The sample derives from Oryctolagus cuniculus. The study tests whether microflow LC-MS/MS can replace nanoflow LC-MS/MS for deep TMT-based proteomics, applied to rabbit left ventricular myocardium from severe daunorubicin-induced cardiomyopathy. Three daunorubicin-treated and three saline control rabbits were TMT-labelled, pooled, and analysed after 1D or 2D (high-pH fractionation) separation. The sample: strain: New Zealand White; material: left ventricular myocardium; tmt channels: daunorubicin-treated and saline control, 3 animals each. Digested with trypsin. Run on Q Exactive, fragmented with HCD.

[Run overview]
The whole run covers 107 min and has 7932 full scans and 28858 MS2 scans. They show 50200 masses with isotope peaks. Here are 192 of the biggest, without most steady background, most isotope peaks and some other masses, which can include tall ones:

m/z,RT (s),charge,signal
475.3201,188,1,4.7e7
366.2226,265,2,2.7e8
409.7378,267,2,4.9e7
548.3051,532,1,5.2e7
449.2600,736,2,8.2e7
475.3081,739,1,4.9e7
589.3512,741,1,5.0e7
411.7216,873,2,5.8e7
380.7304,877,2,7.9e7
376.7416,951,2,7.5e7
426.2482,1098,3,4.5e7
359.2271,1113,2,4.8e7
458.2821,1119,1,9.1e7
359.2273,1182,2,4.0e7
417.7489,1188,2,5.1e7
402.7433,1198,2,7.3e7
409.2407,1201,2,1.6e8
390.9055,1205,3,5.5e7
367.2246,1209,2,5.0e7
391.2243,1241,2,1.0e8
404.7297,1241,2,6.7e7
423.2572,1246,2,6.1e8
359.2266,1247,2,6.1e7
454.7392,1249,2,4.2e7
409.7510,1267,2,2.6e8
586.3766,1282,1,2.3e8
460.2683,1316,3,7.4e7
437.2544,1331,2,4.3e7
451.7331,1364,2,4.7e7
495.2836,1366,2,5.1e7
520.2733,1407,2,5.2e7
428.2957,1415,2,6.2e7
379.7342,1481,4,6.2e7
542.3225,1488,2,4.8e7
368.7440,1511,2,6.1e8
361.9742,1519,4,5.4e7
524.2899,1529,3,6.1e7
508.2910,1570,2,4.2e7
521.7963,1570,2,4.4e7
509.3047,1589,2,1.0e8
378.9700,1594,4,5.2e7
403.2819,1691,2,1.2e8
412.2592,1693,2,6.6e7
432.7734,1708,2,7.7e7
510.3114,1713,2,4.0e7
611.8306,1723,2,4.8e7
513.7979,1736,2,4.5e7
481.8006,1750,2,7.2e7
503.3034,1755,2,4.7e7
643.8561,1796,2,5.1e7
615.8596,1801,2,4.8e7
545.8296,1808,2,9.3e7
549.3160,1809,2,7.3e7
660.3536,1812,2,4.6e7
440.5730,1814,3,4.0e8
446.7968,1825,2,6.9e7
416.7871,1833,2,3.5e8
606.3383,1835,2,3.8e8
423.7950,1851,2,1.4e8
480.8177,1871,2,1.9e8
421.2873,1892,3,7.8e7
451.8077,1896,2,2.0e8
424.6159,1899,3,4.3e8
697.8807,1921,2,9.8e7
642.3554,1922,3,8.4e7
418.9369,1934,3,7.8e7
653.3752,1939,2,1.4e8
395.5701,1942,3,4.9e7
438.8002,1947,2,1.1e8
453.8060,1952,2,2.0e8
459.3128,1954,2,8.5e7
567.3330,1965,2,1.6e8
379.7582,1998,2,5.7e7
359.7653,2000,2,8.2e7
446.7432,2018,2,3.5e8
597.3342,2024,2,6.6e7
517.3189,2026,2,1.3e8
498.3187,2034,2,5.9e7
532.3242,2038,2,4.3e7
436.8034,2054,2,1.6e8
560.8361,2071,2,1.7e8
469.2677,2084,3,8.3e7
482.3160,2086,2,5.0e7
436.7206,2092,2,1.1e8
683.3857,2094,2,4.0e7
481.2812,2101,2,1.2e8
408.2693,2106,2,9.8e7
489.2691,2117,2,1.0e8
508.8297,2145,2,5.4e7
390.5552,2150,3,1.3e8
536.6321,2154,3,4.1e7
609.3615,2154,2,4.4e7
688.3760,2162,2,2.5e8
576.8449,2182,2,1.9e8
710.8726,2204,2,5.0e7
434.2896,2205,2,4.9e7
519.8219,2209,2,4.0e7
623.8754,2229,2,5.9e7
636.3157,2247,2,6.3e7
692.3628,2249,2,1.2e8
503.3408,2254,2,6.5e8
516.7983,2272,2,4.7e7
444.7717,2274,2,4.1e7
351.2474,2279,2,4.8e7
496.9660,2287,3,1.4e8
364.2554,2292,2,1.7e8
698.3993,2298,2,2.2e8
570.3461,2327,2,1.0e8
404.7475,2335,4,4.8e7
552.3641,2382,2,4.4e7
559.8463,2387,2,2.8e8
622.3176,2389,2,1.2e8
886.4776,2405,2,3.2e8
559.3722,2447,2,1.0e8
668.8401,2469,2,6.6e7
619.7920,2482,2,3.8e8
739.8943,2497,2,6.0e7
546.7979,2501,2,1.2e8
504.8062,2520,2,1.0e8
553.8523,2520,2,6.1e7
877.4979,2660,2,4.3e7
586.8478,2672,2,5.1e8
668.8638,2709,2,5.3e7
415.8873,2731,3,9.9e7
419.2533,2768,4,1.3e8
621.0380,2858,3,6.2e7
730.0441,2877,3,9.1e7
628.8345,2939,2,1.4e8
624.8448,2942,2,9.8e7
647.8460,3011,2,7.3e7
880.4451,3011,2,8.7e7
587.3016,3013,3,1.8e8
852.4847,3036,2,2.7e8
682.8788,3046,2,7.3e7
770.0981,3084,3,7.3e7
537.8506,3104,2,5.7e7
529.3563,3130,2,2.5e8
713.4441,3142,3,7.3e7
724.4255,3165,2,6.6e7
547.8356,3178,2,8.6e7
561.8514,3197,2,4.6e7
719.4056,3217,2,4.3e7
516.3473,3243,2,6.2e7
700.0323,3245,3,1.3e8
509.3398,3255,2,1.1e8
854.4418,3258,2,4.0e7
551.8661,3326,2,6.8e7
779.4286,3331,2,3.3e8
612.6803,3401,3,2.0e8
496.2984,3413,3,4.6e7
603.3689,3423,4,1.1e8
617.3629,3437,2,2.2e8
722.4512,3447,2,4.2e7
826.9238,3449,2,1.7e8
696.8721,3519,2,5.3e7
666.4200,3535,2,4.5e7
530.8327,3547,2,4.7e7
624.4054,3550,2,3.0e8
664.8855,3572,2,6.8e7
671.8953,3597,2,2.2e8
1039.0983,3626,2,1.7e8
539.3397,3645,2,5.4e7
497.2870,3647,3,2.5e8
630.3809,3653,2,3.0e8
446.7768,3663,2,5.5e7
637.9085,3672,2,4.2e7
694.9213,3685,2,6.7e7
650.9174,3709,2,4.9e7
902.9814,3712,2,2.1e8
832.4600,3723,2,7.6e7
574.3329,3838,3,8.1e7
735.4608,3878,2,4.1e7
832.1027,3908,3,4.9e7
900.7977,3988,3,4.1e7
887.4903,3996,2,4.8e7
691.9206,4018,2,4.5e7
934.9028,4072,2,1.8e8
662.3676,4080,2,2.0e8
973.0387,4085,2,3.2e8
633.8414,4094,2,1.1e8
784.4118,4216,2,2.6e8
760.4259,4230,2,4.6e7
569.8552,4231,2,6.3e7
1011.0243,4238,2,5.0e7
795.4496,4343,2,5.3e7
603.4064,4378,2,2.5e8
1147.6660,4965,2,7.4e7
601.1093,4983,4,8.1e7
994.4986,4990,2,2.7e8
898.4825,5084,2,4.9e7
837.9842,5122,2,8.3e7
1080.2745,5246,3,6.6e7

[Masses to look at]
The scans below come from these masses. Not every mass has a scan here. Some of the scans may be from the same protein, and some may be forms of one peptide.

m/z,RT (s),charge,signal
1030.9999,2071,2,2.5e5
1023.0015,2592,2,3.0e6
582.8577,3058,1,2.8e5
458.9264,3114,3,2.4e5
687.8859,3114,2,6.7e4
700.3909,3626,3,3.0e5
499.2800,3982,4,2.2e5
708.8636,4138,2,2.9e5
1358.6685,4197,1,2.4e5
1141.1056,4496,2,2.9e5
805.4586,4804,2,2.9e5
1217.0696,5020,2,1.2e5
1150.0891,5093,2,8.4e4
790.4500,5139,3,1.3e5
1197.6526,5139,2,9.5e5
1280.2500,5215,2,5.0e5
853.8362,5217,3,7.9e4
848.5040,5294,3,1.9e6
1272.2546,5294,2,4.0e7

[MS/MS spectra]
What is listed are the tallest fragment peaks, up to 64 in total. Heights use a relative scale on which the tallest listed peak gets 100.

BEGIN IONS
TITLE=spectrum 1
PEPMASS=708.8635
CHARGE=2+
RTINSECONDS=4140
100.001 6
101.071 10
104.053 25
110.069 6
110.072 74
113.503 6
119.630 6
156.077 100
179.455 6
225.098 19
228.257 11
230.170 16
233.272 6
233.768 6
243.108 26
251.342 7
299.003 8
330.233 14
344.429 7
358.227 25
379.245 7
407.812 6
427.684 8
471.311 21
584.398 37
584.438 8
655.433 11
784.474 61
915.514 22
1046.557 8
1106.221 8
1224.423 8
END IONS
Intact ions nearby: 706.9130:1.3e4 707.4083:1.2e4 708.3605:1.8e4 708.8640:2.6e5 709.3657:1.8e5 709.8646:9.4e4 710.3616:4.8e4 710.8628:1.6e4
Likeliest peptide: (+229.16)-QLLAEMMQSH 99%
Fragment assignments: [(156.077, "y(1)"), (110.072, "immonium H"), (784.474, "b(5)"), (584.398, "b(3)"), (243.108, "y(2)"), (358.227, "b(1)"), (104.053, "immonium M"), (915.514, "b(6)"), (471.311, "b(2)"), (225.098, "y(2)-H2O"), (230.170, "tag ion"), (330.233, "a(1)"), (655.433, "b(4)"), (101.071, "immonium Q"), (1046.557, "b(7)")]

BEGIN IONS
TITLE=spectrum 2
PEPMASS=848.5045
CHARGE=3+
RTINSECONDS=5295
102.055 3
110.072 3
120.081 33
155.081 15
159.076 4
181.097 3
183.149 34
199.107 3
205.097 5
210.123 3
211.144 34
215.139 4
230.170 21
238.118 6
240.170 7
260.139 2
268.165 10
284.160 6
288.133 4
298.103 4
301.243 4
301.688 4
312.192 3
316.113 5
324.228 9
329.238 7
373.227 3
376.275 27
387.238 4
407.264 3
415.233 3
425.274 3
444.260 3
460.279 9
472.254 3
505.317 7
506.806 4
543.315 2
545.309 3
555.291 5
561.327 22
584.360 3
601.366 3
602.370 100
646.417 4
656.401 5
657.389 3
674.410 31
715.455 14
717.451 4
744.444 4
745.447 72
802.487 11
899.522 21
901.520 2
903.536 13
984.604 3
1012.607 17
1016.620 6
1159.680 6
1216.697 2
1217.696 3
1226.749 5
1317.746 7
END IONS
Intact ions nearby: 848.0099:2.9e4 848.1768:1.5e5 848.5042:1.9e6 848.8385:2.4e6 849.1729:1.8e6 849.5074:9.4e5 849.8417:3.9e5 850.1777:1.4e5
Likeliest peptide: (+229.16)-VMTIAPGLFGTPLLTSLPEK(+229.16) 99%
Fragment assignments: [(602.370, "y(3)"), (745.447, "b(5)"), (211.144, "internal PL"), (183.149, "internal PL-CO"), (120.081, "immonium F"), (674.410, "b(4)"), (376.275, "y(1)"), (561.327, "b(3)"), (230.170, "tag ion"), (899.522, "b(7)"), (1012.607, "b(8)"), (155.081, "internal PG"), (715.455, "y(4)"), (903.536, "y(6)"), (802.487, "y(5)"), (268.165, "internal PGL"), (460.279, "b(2)"), (324.228, "internal PLL"), (505.317, "y(2)"), (329.238, "b(1)"), (1317.746, "b(11)"), (1159.680, "b(9)"), (1016.620, "y(7)"), (205.097, "internal FG"), (656.401, "b(4)-H2O"), (1226.749, "y(9)"), (301.243, "a(1)"), (215.139, "internal TI"), (646.417, "a(4)"), (301.688, "y(3)++"), (717.451, "a(5)"), (159.076, "internal GT"), (102.055, "immonium E"), (425.274, "internal TPLL"), (472.254, "internal PGLFG"), (181.097, "internal TP-H2O"), (415.233, "internal PGLF"), (1217.696, "b(10) M+1"), (584.360, "y(3)-H2O"), (312.192, "internal TPL"), (199.107, "internal TP"), (543.315, "b(3)-H2O"), (1216.697, "b(10)")]

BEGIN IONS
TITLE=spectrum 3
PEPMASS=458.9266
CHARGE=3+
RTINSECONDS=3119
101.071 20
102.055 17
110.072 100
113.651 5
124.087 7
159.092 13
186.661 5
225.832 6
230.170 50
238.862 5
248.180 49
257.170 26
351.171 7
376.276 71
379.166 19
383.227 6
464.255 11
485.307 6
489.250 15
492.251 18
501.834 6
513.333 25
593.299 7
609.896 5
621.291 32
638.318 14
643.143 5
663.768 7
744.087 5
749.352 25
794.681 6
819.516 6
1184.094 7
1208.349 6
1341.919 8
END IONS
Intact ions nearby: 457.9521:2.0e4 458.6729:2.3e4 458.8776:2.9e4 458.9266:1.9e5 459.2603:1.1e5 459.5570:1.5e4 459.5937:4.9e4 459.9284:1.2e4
Likeliest peptide: (+229.16)-C(+45.99)IEQLHK(+229.16) 98%
Fragment assignments: [(110.072, "immonium H"), (376.276, "y(1)"), (230.170, "tag ion"), (621.291, "b(3)"), (257.170, "y(2)++"), (513.333, "y(2)"), (749.352, "b(4)"), (101.071, "immonium Q"), (379.166, "b(1)"), (492.251, "b(2)"), (102.055, "immonium E"), (464.255, "a(2)"), (351.171, "a(1)"), (593.299, "a(3)")]

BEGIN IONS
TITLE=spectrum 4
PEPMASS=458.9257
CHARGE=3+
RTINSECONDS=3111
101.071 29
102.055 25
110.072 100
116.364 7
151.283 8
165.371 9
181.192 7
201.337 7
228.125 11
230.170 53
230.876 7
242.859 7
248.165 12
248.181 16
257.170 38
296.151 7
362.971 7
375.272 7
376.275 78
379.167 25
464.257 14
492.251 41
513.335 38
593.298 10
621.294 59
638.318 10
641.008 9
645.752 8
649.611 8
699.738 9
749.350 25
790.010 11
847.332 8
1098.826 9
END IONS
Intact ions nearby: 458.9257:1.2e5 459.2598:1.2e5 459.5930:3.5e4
The same precursor as scan 3 and at about the same time. Recurring here: scan 3's b(1), b(2), b(3), b(4), y(1), y(2) and y(2)++.
Likeliest peptide: (+229.16)-C(+45.99)IEQLHK(+229.16) 99%
Fragment assignments: [(110.072, "immonium H"), (376.275, "y(1)"), (621.294, "b(3)"), (230.170, "tag ion"), (492.251, "b(2)"), (513.335, "y(2)"), (257.170, "y(2)++"), (101.071, "immonium Q"), (749.350, "b(4)"), (379.167, "b(1)"), (102.055, "immonium E"), (464.257, "a(2)"), (593.298, "a(3)")]

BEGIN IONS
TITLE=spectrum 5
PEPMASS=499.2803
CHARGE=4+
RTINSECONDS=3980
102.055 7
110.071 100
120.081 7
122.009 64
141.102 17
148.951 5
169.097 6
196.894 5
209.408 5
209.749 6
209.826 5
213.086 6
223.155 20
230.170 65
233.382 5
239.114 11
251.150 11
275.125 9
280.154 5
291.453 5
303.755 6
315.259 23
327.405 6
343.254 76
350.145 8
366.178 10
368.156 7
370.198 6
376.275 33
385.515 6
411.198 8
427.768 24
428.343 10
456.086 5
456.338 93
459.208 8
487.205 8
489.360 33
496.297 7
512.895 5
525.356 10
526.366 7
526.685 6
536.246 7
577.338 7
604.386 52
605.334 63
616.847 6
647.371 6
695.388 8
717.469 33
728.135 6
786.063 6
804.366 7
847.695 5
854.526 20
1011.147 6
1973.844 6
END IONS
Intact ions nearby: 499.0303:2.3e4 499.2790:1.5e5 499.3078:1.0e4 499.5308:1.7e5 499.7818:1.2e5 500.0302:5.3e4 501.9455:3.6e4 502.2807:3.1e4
Likeliest peptide: (+229.16)-LLC(+45.99)PAETHHIDIK(+229.16) 99%
Fragment assignments: [(110.071, "immonium H"), (456.338, "b(2)"), (343.254, "b(1)"), (230.170, "tag ion"), (605.334, "b(3)"), (604.386, "y(3)"), (489.360, "y(2)"), (717.469, "y(4)"), (376.275, "y(1)"), (427.768, "y(5)++"), (315.259, "a(1)"), (854.526, "y(5)"), (223.155, "internal HI-CO"), (141.102, "internal PA-CO"), (251.150, "internal HI"), (239.114, "internal TH"), (428.343, "a(2)"), (366.178, "internal HID"), (275.125, "internal HH"), (695.388, "y(10)++"), (350.145, "internal ETH-H2O"), (102.055, "immonium E"), (496.297, "y(6)++"), (368.156, "internal ETH"), (577.338, "a(3)"), (536.246, "internal PAETH"), (169.097, "internal PA")]

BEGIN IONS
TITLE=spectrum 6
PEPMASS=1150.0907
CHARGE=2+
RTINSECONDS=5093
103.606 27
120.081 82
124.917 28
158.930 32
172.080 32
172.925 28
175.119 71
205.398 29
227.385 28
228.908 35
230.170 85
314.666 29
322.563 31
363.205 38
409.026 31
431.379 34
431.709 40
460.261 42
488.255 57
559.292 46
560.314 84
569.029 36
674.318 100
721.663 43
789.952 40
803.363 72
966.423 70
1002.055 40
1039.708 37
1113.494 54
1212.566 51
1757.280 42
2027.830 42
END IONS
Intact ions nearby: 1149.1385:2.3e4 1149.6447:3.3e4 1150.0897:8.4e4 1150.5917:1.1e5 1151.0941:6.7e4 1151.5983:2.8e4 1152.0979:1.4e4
Likeliest peptide: (+229.16)-EEADEYFVIVLSDANLSR 99%
Fragment assignments: [(674.318, "b(4)"), (230.170, "tag ion"), (560.314, "y(5)"), (120.081, "immonium F"), (803.363, "b(5)"), (175.119, "y(1)"), (966.423, "b(6)"), (488.255, "b(2)"), (1113.494, "b(7)"), (1212.566, "b(8)"), (559.292, "b(3)"), (460.261, "a(2)")]

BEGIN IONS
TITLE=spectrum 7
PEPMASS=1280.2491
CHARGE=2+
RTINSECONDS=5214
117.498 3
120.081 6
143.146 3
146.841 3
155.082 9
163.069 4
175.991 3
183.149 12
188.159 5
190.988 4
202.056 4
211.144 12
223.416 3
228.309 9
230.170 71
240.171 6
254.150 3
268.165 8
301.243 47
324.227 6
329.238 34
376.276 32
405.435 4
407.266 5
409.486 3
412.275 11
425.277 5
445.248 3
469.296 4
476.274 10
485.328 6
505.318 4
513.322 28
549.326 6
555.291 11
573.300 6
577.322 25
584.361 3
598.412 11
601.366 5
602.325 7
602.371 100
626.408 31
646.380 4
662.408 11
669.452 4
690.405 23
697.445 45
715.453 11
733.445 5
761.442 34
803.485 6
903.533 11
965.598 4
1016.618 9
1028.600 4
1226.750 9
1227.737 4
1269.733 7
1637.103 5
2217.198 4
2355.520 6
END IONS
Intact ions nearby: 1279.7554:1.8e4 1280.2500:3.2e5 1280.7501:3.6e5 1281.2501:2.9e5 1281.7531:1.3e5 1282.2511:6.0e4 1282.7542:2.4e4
Relative to scan 2, this peptide measures about 15.99 Da heavier. The peaks in common include that scan's b(1), y(1), y(2), y(3), y(4), y(6), y(7) and y(9). Shifted by that mass: scan 2's b(2) to 476.274, b(3) to 577.322, b(4) to 690.405, b(5) to 761.442, b(8) to 1028.600.
Likeliest peptide: (+229.16)-VM(+15.99)TIAPGLFGTPLLTSLPEK(+229.16) 99%
Fragment assignments: [(602.371, "y(3)"), (230.170, "tag ion"), (301.243, "a(1)"), (697.445, "y(4)-H2O"), (329.238, "b(1)"), (761.442, "b(5)"), (376.276, "y(1)"), (626.408, "b(4)-CH4SO"), (513.322, "b(3)-CH4SO"), (577.322, "b(3)"), (690.405, "b(4)"), (183.149, "internal PL-CO"), (211.144, "internal PL"), (903.533, "y(6)"), (662.408, "a(4)"), (715.453, "y(4)"), (412.275, "b(2)-CH4SO"), (476.274, "b(2)"), (1226.750, "y(9)"), (1016.618, "y(7)"), (155.082, "internal PG"), (268.165, "internal PGL"), (1269.733, "b(11)-CH4SO"), (120.081, "immonium F"), (549.326, "a(3)"), (573.300, "internal PGLFGT"), (324.227, "internal PLL"), (425.277, "internal TPLL"), (733.445, "a(5)"), (1028.600, "b(8)"), (505.318, "y(2)"), (584.361, "y(3)-H2O")]

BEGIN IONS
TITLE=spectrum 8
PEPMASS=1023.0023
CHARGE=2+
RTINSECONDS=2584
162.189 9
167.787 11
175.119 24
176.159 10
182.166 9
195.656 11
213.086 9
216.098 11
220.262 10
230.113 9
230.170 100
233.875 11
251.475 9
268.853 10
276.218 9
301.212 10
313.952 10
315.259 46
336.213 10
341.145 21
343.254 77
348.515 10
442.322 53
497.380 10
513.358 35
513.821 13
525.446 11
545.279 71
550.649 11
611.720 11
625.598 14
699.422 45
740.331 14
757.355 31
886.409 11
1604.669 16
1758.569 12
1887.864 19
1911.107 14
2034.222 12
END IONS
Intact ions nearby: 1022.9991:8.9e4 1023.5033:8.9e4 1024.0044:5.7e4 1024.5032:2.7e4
Likeliest peptide: (+229.16)-LVAGEMSQNEPDQGGQR 99%
Fragment assignments: [(230.170, "tag ion"), (343.254, "b(1)"), (545.279, "y(5)"), (442.322, "b(2)"), (315.259, "a(1)"), (699.422, "b(5)"), (513.358, "b(3)"), (757.355, "y(7)"), (175.119, "y(1)"), (341.145, "internal NEP"), (740.331, "y(7)-NH3"), (216.098, "internal SQ"), (213.086, "internal PD")]

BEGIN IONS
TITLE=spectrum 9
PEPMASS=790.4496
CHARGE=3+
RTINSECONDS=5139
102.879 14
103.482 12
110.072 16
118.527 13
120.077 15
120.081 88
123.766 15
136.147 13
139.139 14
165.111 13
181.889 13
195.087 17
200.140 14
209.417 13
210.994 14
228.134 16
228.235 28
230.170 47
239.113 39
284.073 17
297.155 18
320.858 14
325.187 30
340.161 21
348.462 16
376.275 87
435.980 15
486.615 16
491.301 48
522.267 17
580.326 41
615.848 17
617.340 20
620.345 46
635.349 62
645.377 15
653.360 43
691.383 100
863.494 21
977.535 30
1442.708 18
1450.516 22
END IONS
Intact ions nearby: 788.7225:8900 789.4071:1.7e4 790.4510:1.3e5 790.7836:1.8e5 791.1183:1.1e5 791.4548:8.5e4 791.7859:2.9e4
Likeliest peptide: THTISLPINLSAAFLVAEDK(+229.16) 90%
Fragment assignments: [(691.383, "y(4)"), (120.081, "immonium F"), (376.275, "y(1)"), (635.349, "b(6)-H2O"), (491.301, "y(2)"), (230.170, "tag ion"), (620.345, "y(3)"), (653.360, "b(6)"), (580.326, "b(11)-H2O++"), (239.113, "b(2)"), (977.535, "b(9)"), (325.187, "internal PIN"), (863.494, "b(8)"), (340.161, "b(3)"), (522.267, "b(5)-H2O"), (615.848, "b(12)-H2O++"), (110.072, "immonium H"), (228.134, "internal IN"), (200.140, "internal IN-CO")]

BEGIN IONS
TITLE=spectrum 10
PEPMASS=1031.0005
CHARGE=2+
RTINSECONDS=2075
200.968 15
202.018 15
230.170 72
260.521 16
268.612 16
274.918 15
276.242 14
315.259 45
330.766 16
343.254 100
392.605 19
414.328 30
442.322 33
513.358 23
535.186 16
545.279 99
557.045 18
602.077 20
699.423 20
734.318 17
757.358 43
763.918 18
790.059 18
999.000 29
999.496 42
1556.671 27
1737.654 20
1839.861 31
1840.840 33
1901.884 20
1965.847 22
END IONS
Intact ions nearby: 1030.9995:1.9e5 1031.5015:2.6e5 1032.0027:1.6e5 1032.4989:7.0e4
Compared with scan 8, this peptide measures about 16.00 Da heavier. Recurring here: that scan's b(1), b(2), b(3), b(5), y(5) and y(7).
Likeliest peptide: (+229.16)-LVAGEM(+15.99)SQNEPDQGGQR 90%
Fragment assignments: [(343.254, "b(1)"), (545.279, "y(5)"), (230.170, "tag ion"), (315.259, "a(1)"), (757.358, "y(7)"), (999.496, "p-CH4SO++ M+1"), (442.322, "b(2)"), (414.328, "a(2)"), (999.000, "p-CH4SO++"), (513.358, "b(3)"), (699.423, "b(5)")]

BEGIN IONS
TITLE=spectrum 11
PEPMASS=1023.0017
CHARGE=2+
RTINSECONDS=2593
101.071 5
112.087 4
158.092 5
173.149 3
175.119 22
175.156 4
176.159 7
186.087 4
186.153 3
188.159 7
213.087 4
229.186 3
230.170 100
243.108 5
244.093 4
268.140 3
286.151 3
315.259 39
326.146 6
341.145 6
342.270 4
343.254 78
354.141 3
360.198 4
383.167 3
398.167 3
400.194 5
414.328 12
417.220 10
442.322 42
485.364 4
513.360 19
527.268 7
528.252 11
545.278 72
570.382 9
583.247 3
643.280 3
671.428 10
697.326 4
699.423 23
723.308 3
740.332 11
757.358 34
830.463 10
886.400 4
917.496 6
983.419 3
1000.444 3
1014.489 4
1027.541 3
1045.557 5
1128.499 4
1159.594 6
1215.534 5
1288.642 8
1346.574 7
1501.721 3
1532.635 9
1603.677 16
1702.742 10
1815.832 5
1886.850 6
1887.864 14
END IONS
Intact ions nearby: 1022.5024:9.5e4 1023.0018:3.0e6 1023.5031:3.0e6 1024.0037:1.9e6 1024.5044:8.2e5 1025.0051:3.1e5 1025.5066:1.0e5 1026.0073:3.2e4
Same precursor as scan 8 and at about the same time. Recurring here: scan 8's b(1), b(2), b(3), b(5), y(1), y(5) and y(7).
Likeliest peptide: (+229.16)-LVAGEMSQNEPDQGGQR 99%
Fragment assignments: [(230.170, "tag ion"), (343.254, "b(1)"), (545.278, "y(5)"), (442.322, "b(2)"), (315.259, "a(1)"), (757.358, "y(7)"), (699.423, "b(5)"), (175.119, "y(1)"), (513.360, "b(3)"), (1603.677, "y(15)"), (414.328, "a(2)"), (528.252, "y(5)-NH3"), (740.332, "y(7)-NH3"), (830.463, "b(6)"), (417.220, "y(4)"), (1702.742, "y(16)"), (671.428, "a(5)"), (1532.635, "y(14)"), (570.382, "b(4)"), (1288.642, "b(10)"), (1346.574, "y(12)"), (1159.594, "b(9)"), (917.496, "b(7)"), (341.145, "internal NEP"), (243.108, "internal QN"), (1215.534, "y(11)"), (400.194, "y(4)-NH3"), (101.071, "immonium Q"), (158.092, "y(1)-NH3"), (1045.557, "b(8)"), (112.087, "immonium R-NH3"), (213.087, "internal PD"), (1014.489, "p-NH3++"), (485.364, "a(3)"), (186.087, "internal QG"), (244.093, "internal NE"), (360.198, "y(3)"), (886.400, "y(8)"), (1128.499, "y(10)"), (983.419, "y(9)-NH3"), (643.280, "y(6)-NH3"), (286.151, "y(2)-NH3"), (398.167, "internal PDQG"), (1000.444, "y(9)"), (583.247, "internal PDQGGQ"), (1027.541, "b(8)-H2O")]

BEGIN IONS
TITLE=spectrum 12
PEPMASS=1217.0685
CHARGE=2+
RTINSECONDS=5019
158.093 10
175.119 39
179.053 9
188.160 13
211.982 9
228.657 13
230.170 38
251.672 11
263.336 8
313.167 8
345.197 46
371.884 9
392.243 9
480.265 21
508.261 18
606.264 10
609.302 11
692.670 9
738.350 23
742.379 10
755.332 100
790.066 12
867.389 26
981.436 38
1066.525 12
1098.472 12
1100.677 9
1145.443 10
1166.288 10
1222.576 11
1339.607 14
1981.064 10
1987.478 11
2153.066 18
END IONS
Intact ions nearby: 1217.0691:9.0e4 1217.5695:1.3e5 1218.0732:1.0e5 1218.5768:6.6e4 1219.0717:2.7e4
Likeliest peptide: (+229.16)-DYTEENLQLVEDGFC(+45.99)NLR 99%
Fragment assignments: [(755.332, "y(6)"), (345.197, "b(1)"), (175.119, "y(1)"), (981.436, "b(6)"), (230.170, "tag ion"), (867.389, "b(5)"), (738.350, "b(4)"), (480.265, "a(2)"), (508.261, "b(2)"), (1339.607, "y(11)"), (1098.472, "y(9)"), (1222.576, "b(8)"), (609.302, "b(3)"), (158.093, "y(1)-NH3")]

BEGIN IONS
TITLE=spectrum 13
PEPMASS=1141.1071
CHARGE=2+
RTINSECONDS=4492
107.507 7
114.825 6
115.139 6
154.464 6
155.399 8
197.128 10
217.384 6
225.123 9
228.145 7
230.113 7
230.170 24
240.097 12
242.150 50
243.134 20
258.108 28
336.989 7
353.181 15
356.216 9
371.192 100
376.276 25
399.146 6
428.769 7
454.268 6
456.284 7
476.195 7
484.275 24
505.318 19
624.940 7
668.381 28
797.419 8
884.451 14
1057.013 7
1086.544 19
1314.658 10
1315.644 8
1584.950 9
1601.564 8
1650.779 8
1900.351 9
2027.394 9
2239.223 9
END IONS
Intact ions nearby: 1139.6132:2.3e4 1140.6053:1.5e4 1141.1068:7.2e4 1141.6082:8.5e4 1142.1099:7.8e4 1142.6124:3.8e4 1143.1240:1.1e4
Likeliest peptide: IQEIIEQLDITTSEYEK(+229.16) 99%
Fragment assignments: [(371.192, "b(3)"), (242.150, "b(2)"), (668.381, "y(3)"), (258.108, "internal QE"), (376.276, "y(1)"), (230.170, "tag ion"), (484.275, "b(4)"), (243.134, "internal EI"), (1086.544, "y(7)"), (505.318, "y(2)"), (353.181, "b(3)-H2O"), (884.451, "y(5)"), (240.097, "internal QE-H2O"), (1314.658, "y(9)"), (356.216, "internal EII"), (225.123, "b(2)-NH3"), (797.419, "y(4)"), (456.284, "a(4)"), (230.113, "internal QE-CO")]

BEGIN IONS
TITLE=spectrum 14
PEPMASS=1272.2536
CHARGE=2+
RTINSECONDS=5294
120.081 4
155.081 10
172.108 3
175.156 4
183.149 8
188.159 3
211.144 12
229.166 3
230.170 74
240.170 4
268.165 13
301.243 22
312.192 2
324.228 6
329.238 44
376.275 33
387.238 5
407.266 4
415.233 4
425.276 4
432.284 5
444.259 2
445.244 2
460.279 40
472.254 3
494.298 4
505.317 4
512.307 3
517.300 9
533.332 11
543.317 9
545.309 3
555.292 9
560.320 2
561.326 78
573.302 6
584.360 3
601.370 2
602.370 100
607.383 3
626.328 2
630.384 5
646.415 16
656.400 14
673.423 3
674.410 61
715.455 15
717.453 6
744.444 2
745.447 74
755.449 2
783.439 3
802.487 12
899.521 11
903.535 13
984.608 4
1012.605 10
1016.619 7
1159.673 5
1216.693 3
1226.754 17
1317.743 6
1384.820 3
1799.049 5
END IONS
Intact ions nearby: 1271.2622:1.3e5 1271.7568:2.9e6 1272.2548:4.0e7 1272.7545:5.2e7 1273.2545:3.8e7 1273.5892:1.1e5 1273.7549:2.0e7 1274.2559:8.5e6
The same neutral mass as scan 2, at another charge and at about the same time. The peaks in common include that scan's y(1), y(2), y(3), y(4), y(5), y(6), y(7) and y(9).
Likeliest peptide: (+229.16)-VMTIAPGLFGTPLLTSLPEK(+229.16) 99%
Fragment assignments: [(602.370, "y(3)"), (561.326, "b(3)"), (230.170, "tag ion"), (745.447, "b(5)"), (674.410, "b(4)"), (329.238, "b(1)"), (460.279, "b(2)"), (376.275, "y(1)"), (301.243, "a(1)"), (1226.754, "y(9)"), (646.415, "a(4)"), (715.455, "y(4)"), (656.400, "b(4)-H2O"), (903.535, "y(6)"), (268.165, "internal PGL"), (211.144, "internal PL"), (802.487, "y(5)"), (533.332, "a(3)"), (899.521, "b(7)"), (1012.605, "b(8)"), (155.081, "internal PG"), (543.317, "b(3)-H2O"), (183.149, "internal PL-CO"), (1016.619, "y(7)"), (1317.743, "b(11)"), (573.302, "internal PGLFGT"), (324.228, "internal PLL"), (717.453, "a(5)"), (1159.673, "b(9)"), (1799.049, "y(15)"), (432.284, "a(2)"), (120.081, "immonium F"), (425.276, "internal TPLL"), (984.608, "a(8)"), (415.233, "internal PGLF"), (505.317, "y(2)"), (1216.693, "b(10)"), (512.307, "internal PLLTS"), (584.360, "y(3)-H2O"), (472.254, "internal PGLFG"), (1384.820, "y(11)"), (312.192, "internal TPL")]

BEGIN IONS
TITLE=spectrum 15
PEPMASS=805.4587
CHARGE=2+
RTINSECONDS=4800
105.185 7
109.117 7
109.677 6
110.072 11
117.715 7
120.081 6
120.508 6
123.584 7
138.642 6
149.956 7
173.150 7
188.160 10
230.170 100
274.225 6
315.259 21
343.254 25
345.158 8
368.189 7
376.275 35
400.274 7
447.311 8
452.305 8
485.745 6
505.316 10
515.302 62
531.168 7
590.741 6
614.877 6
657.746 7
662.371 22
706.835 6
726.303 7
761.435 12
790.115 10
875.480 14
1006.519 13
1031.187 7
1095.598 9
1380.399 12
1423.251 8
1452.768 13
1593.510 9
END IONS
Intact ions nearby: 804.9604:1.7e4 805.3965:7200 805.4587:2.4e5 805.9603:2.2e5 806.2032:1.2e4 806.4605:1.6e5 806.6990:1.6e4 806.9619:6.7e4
Likeliest peptide: (+229.16)-LGDFVNMVEK(+229.16) 99%
Fragment assignments: [(230.170, "tag ion"), (515.302, "b(3)"), (376.275, "y(1)"), (343.254, "b(1)"), (662.371, "b(4)"), (315.259, "a(1)"), (875.480, "b(6)"), (1006.519, "b(7)"), (761.435, "b(5)"), (505.316, "y(2)"), (1095.598, "y(7)"), (345.158, "internal VNM"), (400.274, "b(2)"), (120.081, "immonium F")]

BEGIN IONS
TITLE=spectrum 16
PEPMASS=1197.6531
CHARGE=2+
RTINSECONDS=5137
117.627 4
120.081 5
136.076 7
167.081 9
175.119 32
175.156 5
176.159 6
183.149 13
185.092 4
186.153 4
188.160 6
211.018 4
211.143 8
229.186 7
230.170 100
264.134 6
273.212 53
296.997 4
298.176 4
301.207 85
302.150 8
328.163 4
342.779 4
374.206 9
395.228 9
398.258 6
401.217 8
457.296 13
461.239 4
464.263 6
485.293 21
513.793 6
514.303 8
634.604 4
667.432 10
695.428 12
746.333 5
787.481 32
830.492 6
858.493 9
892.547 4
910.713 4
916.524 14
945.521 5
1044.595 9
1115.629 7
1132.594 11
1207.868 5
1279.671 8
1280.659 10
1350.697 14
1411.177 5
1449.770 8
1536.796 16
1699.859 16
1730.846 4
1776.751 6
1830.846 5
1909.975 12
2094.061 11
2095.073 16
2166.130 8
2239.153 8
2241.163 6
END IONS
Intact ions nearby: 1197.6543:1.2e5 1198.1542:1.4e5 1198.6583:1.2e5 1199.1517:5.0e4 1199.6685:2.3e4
Likeliest peptide: (+229.16)-APSPLYSVAFSEEPFGVIVR 99%
Fragment assignments: [(230.170, "tag ion"), (301.207, "b(1)"), (273.212, "a(1)"), (175.119, "y(1)"), (787.481, "y(7)"), (485.293, "b(3)"), (2095.073, "y(19) M+1"), (1536.796, "y(14)"), (1699.859, "y(15)"), (916.524, "y(8)"), (1350.697, "y(12)"), (457.296, "a(3)"), (183.149, "internal PL-CO"), (695.428, "b(5)"), (1909.975, "y(17)"), (2094.061, "y(19)"), (1132.594, "y(10)"), (667.432, "a(5)"), (1044.595, "b(8)"), (395.228, "internal PSPL"), (374.206, "internal PLY"), (167.081, "internal PS-H2O"), (858.493, "b(6)"), (1449.770, "y(13)"), (211.143, "internal PL"), (1279.671, "y(11)"), (401.217, "internal PFGV"), (514.303, "internal PFGVI"), (302.150, "internal PFG"), (1115.629, "b(9)"), (136.076, "immonium Y"), (398.258, "b(2)"), (830.492, "a(6)"), (945.521, "b(7)"), (120.081, "immonium F"), (185.092, "internal PS"), (461.239, "internal SPLY"), (298.176, "internal SPL")]

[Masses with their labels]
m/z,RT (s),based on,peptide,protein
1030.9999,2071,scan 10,(+229.16)-LVAGEM(+15.99)SQNEPDQGGQR,HSD17B10
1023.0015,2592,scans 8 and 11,(+229.16)-LVAGEMSQNEPDQGGQR,HSD17B10
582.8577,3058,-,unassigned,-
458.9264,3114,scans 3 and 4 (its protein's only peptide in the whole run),(+229.16)-C(+45.99)IEQLHK(+229.16),FAM114A1 (rests on one peptide)
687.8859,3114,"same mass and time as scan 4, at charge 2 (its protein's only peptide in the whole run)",(+229.16)-C(+45.99)IEQLHK(+229.16),FAM114A1 (rests on one peptide)
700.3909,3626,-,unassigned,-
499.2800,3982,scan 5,(+229.16)-LLC(+45.99)PAETHHIDIK(+229.16),VWA8
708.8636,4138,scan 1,(+229.16)-QLLAEMMQSH,VWA8
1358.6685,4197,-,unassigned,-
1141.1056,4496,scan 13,IQEIIEQLDITTSEYEK(+229.16),HSPD1
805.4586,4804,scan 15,(+229.16)-LGDFVNMVEK(+229.16),HSPD1
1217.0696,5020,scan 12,(+229.16)-DYTEENLQLVEDGFC(+45.99)NLR,MTHFD1
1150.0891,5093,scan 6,(+229.16)-EEADEYFVIVLSDANLSR,VWA8
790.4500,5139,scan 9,THTISLPINLSAAFLVAEDK(+229.16),VWA8
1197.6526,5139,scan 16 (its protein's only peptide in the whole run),(+229.16)-APSPLYSVAFSEEPFGVIVR,P-type domain-containing protein (A0A5F9CNX5) (rests on one peptide)
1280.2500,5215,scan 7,(+229.16)-VM(+15.99)TIAPGLFGTPLLTSLPEK(+229.16),HSD17B10
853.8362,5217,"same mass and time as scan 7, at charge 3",(+229.16)-VM(+15.99)TIAPGLFGTPLLTSLPEK(+229.16),HSD17B10
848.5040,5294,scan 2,(+229.16)-VMTIAPGLFGTPLLTSLPEK(+229.16),HSD17B10
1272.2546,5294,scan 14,(+229.16)-VMTIAPGLFGTPLLTSLPEK(+229.16),HSD17B10

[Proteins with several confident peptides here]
- Scans 1, 5, 6 and 9: 4 peptides of von Willebrand factor A domain-containing protein 8 (VWA8, G1T8E0). These scans cover residues 333-342, 967-979, 1164-1183 and 1724-1741 of its 1810 residues.
- Scans 2, 7, 8, 10, 11 and 14: 2 peptides of 3-hydroxyacyl-CoA dehydrogenase type-2 (HSD17B10, G1TES6). These scans cover residues 230-246 and 292-311 of its 383 residues.
- Scans 13 and 15: 2 peptides of 60 kDa heat shock protein, mitochondrial (HSPD1, G1T3Y8). These scans cover residues 371-387 and 507-516 of its 573 residues.